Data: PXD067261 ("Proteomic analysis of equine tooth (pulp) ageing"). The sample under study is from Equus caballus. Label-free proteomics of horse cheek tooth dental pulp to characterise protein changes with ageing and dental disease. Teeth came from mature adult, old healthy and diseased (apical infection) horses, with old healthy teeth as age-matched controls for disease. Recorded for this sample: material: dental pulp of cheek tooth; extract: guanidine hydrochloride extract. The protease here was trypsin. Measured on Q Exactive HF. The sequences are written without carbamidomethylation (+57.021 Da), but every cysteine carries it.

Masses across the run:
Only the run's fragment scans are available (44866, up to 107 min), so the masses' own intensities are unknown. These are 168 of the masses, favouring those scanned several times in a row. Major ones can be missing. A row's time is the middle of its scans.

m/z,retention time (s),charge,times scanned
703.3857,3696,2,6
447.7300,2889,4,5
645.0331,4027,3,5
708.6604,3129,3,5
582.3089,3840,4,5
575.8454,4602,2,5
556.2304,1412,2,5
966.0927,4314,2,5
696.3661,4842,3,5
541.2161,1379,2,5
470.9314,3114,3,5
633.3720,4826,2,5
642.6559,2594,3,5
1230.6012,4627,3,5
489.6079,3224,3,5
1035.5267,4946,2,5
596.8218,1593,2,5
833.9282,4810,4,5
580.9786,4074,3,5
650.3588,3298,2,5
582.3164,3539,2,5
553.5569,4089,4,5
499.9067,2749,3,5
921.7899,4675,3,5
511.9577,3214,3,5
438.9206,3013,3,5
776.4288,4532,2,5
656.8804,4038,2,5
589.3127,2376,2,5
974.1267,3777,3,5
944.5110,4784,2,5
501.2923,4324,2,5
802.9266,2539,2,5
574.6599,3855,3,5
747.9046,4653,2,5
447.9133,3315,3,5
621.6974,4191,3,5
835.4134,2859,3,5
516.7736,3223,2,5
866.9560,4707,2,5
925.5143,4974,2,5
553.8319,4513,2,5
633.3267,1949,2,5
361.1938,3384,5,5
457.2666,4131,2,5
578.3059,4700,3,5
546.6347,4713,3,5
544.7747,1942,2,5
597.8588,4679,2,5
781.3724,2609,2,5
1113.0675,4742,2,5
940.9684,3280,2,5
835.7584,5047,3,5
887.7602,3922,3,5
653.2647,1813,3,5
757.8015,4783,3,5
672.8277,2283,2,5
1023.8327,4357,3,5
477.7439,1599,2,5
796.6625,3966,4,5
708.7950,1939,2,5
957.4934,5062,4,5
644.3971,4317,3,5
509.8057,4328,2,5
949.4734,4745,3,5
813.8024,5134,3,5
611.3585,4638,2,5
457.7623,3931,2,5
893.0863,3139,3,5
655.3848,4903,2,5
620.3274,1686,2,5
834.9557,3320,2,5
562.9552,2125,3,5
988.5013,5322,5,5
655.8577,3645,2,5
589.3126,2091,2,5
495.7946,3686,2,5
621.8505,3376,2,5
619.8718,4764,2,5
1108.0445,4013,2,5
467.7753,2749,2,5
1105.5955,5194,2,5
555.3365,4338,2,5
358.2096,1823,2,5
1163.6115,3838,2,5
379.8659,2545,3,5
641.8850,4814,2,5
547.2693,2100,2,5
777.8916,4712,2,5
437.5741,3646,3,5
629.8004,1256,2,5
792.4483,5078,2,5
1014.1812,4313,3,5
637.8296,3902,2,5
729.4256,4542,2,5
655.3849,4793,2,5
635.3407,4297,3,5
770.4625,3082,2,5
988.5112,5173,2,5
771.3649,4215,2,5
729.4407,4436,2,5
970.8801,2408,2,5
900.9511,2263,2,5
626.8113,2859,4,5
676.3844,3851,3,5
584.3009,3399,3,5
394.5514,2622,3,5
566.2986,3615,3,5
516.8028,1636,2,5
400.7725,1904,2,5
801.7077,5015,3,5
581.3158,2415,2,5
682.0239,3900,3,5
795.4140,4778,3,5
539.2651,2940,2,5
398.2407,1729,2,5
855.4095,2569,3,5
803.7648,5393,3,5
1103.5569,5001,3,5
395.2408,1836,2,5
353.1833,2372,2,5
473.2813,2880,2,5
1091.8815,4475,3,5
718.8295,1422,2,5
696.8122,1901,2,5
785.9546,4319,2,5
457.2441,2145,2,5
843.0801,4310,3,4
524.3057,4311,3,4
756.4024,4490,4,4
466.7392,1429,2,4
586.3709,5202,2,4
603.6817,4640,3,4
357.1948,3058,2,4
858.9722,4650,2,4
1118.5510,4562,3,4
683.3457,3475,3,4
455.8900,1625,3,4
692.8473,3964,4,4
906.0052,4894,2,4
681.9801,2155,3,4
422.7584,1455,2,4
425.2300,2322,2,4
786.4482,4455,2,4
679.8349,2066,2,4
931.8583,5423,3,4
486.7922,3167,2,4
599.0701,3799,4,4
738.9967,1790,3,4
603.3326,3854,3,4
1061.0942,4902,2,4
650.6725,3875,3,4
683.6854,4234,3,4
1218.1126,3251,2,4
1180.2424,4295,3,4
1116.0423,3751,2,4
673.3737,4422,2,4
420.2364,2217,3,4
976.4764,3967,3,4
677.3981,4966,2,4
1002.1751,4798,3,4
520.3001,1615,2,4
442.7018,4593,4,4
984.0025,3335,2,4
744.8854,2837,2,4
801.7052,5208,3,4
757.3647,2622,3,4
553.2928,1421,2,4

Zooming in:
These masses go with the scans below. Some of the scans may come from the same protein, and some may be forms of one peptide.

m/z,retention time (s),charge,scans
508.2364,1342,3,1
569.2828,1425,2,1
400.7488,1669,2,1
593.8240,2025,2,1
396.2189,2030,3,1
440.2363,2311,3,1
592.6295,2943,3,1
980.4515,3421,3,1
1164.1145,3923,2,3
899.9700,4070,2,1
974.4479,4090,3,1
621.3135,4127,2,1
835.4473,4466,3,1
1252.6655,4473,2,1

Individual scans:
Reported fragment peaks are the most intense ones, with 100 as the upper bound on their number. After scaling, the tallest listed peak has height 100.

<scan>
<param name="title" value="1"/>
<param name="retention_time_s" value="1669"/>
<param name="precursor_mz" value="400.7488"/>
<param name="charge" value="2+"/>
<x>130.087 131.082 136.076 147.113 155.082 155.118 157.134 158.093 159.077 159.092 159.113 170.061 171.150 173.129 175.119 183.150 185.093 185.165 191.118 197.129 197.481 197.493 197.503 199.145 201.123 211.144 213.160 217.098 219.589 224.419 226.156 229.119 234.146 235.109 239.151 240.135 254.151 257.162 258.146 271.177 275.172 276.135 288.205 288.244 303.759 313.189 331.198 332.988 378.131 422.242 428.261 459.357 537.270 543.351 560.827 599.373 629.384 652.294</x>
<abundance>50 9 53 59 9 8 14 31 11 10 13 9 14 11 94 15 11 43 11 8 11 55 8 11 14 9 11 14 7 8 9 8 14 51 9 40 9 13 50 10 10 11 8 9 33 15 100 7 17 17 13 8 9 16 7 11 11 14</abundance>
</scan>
Marked peaks:
147.113	y1
234.146	y2
331.198	y3
543.351	y5
159.077	b2
258.146	b3
130.087	y1-NH3
313.189	y3-H2O
240.135	b3-H2O
131.082	a2
Top hit: ASVVIPSK
Posterior probability: 0.98
From: Inter-alpha-trypsin inhibitor heavy chain 5 (ITIH5, F6QBB1)

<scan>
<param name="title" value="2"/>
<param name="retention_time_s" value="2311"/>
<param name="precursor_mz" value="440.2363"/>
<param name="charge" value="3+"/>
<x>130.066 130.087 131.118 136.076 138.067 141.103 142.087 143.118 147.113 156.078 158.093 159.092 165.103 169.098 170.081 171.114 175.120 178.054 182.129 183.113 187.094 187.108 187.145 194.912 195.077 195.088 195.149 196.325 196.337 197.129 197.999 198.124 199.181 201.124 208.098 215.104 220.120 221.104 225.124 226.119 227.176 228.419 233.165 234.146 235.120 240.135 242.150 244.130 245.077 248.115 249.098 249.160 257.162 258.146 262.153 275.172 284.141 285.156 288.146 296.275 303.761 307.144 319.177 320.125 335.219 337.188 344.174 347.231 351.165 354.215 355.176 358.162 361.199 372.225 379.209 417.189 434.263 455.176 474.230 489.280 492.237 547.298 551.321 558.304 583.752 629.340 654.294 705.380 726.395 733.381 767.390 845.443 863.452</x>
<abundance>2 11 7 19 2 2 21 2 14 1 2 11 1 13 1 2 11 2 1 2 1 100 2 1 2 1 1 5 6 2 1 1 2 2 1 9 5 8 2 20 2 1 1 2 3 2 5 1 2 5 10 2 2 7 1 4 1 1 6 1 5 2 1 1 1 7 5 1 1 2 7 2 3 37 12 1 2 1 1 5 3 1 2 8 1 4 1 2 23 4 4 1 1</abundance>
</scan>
Marked peaks:
147.113	y1
275.172	y2
372.225	y3
558.304	y4
629.340	y5
726.395	y6
863.452	y7
215.104	b2
130.087	y1-NH3
257.162	y2-H2O
258.146	y2-NH3
354.215	y3-H2O
187.108	a2
141.103	internal PA-CO
169.098	internal PA
198.124	internal PQ-CO
226.119	internal PQ
235.120	internal HP
242.150	internal LQ
284.141	internal WP
355.176	internal PAW
379.209	internal LQH
492.237	internal HPAW
159.092	imm W
Top hit: DVLQHPAWPQK
Posterior probability: 0.99
From: Collagen alpha-1(XVIII) chain (COL18A1, F6XNR9)

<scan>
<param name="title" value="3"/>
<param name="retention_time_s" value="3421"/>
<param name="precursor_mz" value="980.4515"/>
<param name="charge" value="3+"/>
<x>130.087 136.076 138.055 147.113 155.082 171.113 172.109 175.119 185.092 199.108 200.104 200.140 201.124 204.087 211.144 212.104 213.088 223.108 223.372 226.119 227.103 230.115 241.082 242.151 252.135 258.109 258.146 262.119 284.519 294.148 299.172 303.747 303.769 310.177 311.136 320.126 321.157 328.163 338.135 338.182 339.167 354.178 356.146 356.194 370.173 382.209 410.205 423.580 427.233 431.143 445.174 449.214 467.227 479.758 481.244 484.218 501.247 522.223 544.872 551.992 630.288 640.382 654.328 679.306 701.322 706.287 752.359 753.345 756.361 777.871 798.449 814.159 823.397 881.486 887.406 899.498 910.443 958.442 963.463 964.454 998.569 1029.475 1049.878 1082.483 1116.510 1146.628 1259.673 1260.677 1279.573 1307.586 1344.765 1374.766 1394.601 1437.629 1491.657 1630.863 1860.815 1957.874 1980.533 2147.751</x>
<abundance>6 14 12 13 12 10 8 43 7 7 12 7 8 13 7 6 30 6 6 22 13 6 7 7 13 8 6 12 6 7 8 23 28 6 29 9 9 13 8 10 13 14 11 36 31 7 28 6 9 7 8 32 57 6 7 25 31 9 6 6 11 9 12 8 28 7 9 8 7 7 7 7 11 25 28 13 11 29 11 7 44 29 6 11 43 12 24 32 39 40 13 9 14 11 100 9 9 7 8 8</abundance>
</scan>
Marked peaks:
175.119	y1
338.182	y2
501.247	y3
630.288	y4
701.322	y5
887.406	y6
958.442	y7
1029.475	y8
1116.510	y9
1279.573	y10
1394.601	y11
1491.657	y12
1860.815	y16
1957.874	y17
200.104	b2
328.163	b3
427.233	b4
756.361	b9
910.443	b11
321.157	y2-NH3
484.218	y3-NH3
311.136	b3-NH3
410.205	b4-NH3
481.244	b5-NH3
963.463	b12-H2O
964.454	b12-NH3
172.109	a2
212.104	internal GGP
226.119	internal PGA
230.115	internal SAA
252.135	internal PPG
258.146	internal VAS
299.172	internal AQV
339.167	internal PPGS
370.173	internal PGSQ
467.227	internal PPGSQ
136.076	imm Y
Top hit: QAQVASGGGPGAPPGSQPDYSAAWAEYYR picked at isotope +1
Posterior probability: 0.95
From: Far upstream element-binding protein 2 (KHSRP, F7A984)

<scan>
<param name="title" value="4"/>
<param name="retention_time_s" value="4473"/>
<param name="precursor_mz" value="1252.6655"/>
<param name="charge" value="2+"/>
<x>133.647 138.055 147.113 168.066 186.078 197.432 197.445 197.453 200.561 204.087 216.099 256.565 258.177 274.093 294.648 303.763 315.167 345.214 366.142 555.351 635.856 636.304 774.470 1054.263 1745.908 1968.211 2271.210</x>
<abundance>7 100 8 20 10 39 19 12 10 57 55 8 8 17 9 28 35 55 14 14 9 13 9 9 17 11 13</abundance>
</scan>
Marked peaks:
147.113	y1
345.214	y3
555.351	y5
1745.908	y15
216.099	b2
315.167	b3
2271.210	y21-NH3
636.304	internal PYFDL
Top hit: TNVLSAATPYFDLVNQDVPIPTK picked at isotope +1
Posterior probability: 0.90
From: DBH-like monooxygenase protein 1 (MOXD1, F6SBH2)

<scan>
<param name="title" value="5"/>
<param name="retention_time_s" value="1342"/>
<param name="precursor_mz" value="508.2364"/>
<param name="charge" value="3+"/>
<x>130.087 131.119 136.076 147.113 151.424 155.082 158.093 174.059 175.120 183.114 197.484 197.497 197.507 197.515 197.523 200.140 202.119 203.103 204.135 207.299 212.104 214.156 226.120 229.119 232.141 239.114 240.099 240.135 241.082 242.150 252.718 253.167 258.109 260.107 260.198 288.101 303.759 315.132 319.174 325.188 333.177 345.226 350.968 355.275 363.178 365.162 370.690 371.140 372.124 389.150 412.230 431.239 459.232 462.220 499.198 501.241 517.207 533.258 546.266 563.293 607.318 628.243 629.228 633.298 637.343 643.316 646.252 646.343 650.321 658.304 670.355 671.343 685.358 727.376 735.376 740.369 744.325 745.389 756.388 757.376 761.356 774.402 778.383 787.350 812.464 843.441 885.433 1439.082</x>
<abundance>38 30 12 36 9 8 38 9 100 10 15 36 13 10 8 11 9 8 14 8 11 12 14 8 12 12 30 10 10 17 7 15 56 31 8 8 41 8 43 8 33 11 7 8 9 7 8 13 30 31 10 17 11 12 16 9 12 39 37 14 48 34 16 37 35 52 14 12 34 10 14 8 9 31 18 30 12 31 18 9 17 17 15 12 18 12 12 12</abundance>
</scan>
Marked peaks:
175.120	y1
232.141	y2
319.174	y3
563.293	y5
650.321	y6
778.383	y7
633.298	y11^2+
258.109	b2
389.150	b3
517.207	b4
646.252	b5
158.093	y1-NH3
459.232	y4-NH3
546.266	y5-NH3
761.356	y7-NH3
240.099	b2-H2O
241.082	b2-NH3
371.140	b3-H2O
372.124	b3-NH3
499.198	b4-H2O
628.243	b5-H2O
629.228	b5-NH3
Top hit: QEMQEVQSSR[+0.9840]SGR
Posterior probability: 0.90
From: Heterogeneous nuclear ribonucleoproteins A2/B1 (HNRNPA2B1, A0A3Q2L4I4)

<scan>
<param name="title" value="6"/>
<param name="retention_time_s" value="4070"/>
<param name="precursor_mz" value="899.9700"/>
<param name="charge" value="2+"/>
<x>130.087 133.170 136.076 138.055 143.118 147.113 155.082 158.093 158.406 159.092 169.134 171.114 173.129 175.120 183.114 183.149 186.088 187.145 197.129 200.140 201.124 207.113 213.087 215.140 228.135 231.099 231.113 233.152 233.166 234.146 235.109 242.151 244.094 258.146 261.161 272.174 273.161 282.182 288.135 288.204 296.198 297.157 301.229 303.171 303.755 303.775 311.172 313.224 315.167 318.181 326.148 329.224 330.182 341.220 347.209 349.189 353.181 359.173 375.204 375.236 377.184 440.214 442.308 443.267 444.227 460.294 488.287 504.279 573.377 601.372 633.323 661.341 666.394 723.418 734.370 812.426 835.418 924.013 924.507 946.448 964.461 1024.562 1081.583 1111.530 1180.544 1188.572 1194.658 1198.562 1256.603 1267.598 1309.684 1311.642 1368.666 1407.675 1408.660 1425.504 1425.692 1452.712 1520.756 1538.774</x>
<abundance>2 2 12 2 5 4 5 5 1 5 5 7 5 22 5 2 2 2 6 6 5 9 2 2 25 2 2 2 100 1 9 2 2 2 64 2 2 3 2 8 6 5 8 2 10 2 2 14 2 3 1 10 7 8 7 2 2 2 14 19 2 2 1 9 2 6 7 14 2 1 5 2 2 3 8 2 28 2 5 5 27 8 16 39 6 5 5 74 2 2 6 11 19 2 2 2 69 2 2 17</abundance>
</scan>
Marked peaks:
175.120	y1
288.204	y2
375.236	y3
504.279	y4
633.323	y5
734.370	y6
835.418	y7
964.461	y8
1111.530	y9
1198.562	y10
1311.642	y11
1368.666	y12
1425.692	y13
1538.774	y14
261.161	b2
488.287	b5
601.372	b6
158.093	y1-NH3
946.448	y8-H2O
1180.544	y10-H2O
1407.675	y13-H2O
1408.660	y13-NH3
1520.756	y14-H2O
233.166	a2
460.294	a5
573.377	a6
143.118	internal IG-CO
171.114	internal IG
173.129	internal LS-CO
183.114	internal LS-H2O
201.124	internal LS
207.113	internal SF-CO
213.087	internal ET-H2O
228.135	internal IGG
231.099	internal ET
235.109	internal SF
258.146	internal GLS
315.167	internal GGLS
318.181	internal FIG
341.220	internal IGGL
375.204	internal FIGG
Top hit: LFIGGLSFETTEESLR
Posterior probability: 0.99
From: Heterogeneous nuclear ribonucleoproteins A2/B1 (HNRNPA2B1, A0A3Q2L4I4)

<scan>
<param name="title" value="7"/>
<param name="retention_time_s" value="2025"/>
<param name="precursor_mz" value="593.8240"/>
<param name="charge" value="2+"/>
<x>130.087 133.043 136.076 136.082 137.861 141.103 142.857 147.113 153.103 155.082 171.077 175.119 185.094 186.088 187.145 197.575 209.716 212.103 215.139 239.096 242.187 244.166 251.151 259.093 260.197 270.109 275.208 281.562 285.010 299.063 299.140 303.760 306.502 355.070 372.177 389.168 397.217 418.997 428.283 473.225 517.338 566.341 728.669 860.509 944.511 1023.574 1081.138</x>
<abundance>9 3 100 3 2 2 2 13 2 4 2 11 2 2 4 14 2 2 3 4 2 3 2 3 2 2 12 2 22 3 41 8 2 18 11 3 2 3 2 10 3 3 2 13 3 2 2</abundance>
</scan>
Marked peaks:
147.113	y1
275.208	y2
517.338	y4
860.509	y7
1023.574	y8
130.087	y1-NH3
299.140	a2
187.145	internal TL-CO
215.139	internal TL
242.187	internal IK
259.093	internal EE
372.177	internal LEE
473.225	internal TLEE
136.076	imm Y
Top hit: YYTLEEIKK
Posterior probability: 0.98
From: Cytochrome b5 (CYB5A, P00170)

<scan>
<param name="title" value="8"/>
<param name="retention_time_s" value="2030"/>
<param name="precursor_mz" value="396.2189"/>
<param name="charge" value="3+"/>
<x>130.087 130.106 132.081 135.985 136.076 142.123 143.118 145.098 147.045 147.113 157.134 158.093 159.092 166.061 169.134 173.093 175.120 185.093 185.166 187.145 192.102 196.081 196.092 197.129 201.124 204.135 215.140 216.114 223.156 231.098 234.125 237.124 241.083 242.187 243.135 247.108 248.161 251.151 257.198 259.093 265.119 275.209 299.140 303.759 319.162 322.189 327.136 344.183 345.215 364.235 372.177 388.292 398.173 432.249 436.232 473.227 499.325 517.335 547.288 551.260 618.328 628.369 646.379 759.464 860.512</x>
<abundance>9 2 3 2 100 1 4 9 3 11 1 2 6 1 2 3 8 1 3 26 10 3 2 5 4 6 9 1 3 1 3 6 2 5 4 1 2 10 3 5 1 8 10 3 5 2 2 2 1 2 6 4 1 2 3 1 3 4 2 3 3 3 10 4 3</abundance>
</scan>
The same neutral mass as scan 7, in a different charge state and at about the same time. Recurring here: scan 7's y1, y2, y4 and y7.
Marked peaks:
147.113	y1
275.209	y2
388.292	y3
517.335	y4
646.379	y5
759.464	y6
860.512	y7
327.136	b2
130.087	y1-NH3
257.198	y2-H2O
499.325	y4-H2O
628.369	y5-H2O
299.140	a2
187.145	internal TL-CO
197.129	internal TL-H2O
215.140	internal TL
231.098	internal EE-CO
237.124	internal YT-CO
241.083	internal EE-H2O
242.187	internal IK
243.135	internal LE
247.108	internal YT-H2O
259.093	internal EE
265.119	internal YT
344.183	internal TLE
372.177	internal LEE
473.227	internal TLEE
136.076	imm Y
Top hit: YYTLEEIKK
Posterior probability: 0.99
From: Cytochrome b5 (CYB5A, P00170)

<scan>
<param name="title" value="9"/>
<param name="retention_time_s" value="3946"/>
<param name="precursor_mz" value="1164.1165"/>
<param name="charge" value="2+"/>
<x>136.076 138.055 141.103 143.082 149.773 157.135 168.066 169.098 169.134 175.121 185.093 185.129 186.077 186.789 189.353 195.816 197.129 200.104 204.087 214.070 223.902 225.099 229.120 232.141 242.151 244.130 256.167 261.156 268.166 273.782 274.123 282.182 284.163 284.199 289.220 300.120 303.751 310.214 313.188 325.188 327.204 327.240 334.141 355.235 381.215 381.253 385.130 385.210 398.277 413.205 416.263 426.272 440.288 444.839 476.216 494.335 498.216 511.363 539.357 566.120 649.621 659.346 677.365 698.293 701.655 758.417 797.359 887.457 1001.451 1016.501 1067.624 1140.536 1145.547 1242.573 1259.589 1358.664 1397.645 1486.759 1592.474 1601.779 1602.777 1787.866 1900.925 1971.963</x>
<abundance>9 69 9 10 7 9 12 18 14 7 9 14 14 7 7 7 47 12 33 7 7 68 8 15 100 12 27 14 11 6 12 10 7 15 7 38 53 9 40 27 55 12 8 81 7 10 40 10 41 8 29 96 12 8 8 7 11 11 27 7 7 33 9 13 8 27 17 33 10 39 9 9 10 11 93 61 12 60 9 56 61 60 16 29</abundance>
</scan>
Marked peaks: no ion series assigned
Top hit: not identified

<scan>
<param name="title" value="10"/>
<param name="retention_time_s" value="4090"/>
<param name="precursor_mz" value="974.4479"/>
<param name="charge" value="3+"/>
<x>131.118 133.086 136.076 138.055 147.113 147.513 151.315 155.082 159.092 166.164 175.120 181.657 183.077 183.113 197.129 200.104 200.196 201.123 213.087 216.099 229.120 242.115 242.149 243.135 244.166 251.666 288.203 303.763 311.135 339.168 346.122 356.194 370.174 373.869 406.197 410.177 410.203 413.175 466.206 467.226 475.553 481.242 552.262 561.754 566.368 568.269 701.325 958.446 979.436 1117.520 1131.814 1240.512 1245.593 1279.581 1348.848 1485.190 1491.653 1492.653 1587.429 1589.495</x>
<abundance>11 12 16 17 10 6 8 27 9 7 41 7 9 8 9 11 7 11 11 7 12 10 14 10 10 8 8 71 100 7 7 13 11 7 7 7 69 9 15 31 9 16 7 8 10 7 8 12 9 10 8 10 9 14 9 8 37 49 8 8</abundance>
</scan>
Marked peaks:
175.120	y1
701.325	y5
958.446	y7
1279.581	y10
1491.653	y12
979.436	y17^2+
183.077	b2
311.135	b3
410.203	b4
481.242	b5
568.269	b6
155.082	a2
200.104	internal AQ
213.087	internal PD
216.099	internal SQ
242.115	internal PGS
339.168	internal PPGS
370.174	internal PGSQ
467.226	internal PPGSQ
136.076	imm Y
159.092	imm W
1492.653	y12 13C
Top hit: [-17.0265]-QAQVASGGGPGAPPGSQPDYSAAWAEYYR
Posterior probability: 0.90
From: Far upstream element-binding protein 2 (KHSRP, F7A984)

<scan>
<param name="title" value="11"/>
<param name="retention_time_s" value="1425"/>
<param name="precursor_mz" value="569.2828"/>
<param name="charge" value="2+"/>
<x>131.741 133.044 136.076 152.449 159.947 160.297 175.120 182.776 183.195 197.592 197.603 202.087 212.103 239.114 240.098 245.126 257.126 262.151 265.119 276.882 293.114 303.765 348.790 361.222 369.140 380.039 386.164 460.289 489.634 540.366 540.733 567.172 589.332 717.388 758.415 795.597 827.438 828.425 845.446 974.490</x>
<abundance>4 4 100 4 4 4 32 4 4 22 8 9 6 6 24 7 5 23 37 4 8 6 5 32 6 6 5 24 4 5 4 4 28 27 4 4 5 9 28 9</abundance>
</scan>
Marked peaks:
175.120	y1
262.151	y2
361.222	y3
460.289	y4
589.332	y5
717.388	y6
845.446	y7
974.490	y8
293.114	b2
245.126	y2-NH3
827.438	y7-H2O
828.425	y7-NH3
265.119	a2
257.126	internal QQ
386.164	internal EQQ
136.076	imm Y
Top hit: YEQQEVVSR
Posterior probability: 0.99
From: Drebrin-like protein (DBNL, A0A5F5PJ10)

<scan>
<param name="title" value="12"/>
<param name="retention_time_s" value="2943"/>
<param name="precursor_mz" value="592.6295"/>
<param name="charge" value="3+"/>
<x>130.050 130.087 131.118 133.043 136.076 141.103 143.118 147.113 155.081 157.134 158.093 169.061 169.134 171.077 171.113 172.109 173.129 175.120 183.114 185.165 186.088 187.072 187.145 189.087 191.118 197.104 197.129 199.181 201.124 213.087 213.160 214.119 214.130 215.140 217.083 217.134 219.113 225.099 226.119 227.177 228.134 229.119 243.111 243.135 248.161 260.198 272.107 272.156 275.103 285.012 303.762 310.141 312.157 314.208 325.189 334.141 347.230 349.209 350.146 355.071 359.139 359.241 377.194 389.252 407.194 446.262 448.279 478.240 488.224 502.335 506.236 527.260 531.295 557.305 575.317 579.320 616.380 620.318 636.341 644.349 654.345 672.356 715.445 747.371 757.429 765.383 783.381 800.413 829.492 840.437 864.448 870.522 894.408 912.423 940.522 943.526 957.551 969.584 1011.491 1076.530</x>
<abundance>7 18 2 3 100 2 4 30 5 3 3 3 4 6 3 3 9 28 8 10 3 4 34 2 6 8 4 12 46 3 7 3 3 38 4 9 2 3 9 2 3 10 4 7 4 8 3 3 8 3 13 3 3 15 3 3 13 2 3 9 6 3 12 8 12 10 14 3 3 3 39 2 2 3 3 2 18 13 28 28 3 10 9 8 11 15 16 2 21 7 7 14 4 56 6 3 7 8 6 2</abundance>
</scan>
Marked peaks:
175.120	y1
579.320	y4
636.341	y5
783.381	y6
912.423	y7
488.224	y11^3+
201.124	b2
314.208	b3
864.448	b7
158.093	y1-NH3
894.408	y7-H2O
183.114	b2-H2O
173.129	a2
133.043	imm C(cam)
136.076	imm Y
Top hit: SLLRFSCEM[+15.9949]GYQLR
Posterior probability: 0.90
From: CUB and Sushi multiple domains 1 (CSMD1, F6PJL8)

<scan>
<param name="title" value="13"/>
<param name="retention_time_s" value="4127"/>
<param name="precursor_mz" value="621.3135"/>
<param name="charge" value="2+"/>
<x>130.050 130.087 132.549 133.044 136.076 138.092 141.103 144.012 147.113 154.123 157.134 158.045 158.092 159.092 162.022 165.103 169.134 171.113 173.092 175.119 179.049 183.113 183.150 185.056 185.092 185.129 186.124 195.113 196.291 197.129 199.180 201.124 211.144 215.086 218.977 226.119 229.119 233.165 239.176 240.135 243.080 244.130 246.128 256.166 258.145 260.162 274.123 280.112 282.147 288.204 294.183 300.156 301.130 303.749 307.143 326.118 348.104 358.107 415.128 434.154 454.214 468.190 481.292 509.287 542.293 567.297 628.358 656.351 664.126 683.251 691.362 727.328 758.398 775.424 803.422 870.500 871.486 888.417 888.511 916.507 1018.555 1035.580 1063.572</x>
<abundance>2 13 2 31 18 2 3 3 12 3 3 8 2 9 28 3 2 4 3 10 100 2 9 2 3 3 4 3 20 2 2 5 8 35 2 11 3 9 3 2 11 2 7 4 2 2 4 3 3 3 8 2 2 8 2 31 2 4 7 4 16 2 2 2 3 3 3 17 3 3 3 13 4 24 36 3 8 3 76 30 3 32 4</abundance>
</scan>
Marked peaks:
179.049	y1
326.118	y2
509.287	b5
656.351	b6
803.422	b7
916.507	b8
1063.572	b9
481.292	a5
628.358	a6
775.424	a7
888.511	a8
1035.580	a9
282.147	internal PPS
133.044	imm C(cam)
Top hit: RPPSAFFLFC
Posterior probability: 0.98
From: High mobility group protein B1 (HMGB1, Q08IE6)

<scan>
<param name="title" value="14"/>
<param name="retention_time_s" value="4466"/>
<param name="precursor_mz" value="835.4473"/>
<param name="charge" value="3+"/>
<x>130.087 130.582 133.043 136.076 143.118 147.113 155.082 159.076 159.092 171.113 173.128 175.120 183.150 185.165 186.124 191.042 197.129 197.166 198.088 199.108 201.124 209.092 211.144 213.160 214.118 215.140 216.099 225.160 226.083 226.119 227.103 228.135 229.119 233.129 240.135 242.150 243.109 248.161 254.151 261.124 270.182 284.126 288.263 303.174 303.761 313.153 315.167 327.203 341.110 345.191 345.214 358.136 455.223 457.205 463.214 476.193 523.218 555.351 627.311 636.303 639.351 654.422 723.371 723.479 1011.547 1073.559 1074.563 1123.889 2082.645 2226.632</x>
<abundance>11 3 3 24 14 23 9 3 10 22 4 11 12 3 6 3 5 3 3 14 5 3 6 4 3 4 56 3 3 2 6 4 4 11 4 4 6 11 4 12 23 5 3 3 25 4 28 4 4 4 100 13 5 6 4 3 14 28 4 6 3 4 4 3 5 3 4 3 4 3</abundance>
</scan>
Marked peaks:
147.113	y1
248.161	y2
345.214	y3
555.351	y5
654.422	y6
1011.547	y9
216.099	b2
315.167	b3
130.087	y1-NH3
327.203	y3-H2O
198.088	b2-H2O
639.351	b7-H2O
159.076	internal SA
171.113	internal TP-CO
173.128	internal LS-CO
183.150	internal PI-CO
185.165	internal VL-CO
186.124	internal NV-CO
197.129	internal VP
199.108	internal TP
201.124	internal LS
211.144	internal PI
213.160	internal VL
214.118	internal NV
229.119	internal DL
233.129	internal PY-CO
243.109	internal NQ
261.124	internal PY
358.136	internal NQD
457.205	internal VNQD
523.218	internal PYFD
636.303	internal PYFDL
136.076	imm Y
Top hit: TNVLSAATPYFDLVNQDVPIPTK picked at isotope +1
Posterior probability: 0.90
From: DBH-like monooxygenase protein 1 (MOXD1, F6SBH2)

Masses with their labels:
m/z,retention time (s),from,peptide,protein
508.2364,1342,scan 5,QEMQEVQSSR[+0.9840]SGR,HNRNPA2B1
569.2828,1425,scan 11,YEQQEVVSR,DBNL
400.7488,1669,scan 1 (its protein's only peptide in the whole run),ASVVIPSK,ITIH5 (rests on one peptide)
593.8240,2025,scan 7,YYTLEEIKK,CYB5A
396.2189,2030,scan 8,YYTLEEIKK,CYB5A
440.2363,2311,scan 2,DVLQHPAWPQK,COL18A1
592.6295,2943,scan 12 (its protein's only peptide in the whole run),SLLRFSCEM[+15.9949]GYQLR,CSMD1 (rests on one peptide)
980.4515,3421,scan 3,QAQVASGGGPGAPPGSQPDYSAAWAEYYR picked at isotope +1,KHSRP
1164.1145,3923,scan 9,unlabelled,-
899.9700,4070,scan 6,LFIGGLSFETTEESLR,HNRNPA2B1
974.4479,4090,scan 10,[-17.0265]-QAQVASGGGPGAPPGSQPDYSAAWAEYYR,KHSRP
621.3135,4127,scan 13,RPPSAFFLFC,HMGB1
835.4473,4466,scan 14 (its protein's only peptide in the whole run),TNVLSAATPYFDLVNQDVPIPTK picked at isotope +1,MOXD1 (rests on one peptide)
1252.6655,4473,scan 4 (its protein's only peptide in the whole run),TNVLSAATPYFDLVNQDVPIPTK picked at isotope +1,MOXD1 (rests on one peptide)

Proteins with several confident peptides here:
- Scans 5 and 6: 2 peptides of Heterogeneous nuclear ribonucleoproteins A2/B1 (HNRNPA2B1, A0A3Q2L4I4). These scans cover residues 125-140 and 293-305 of its 455 residues.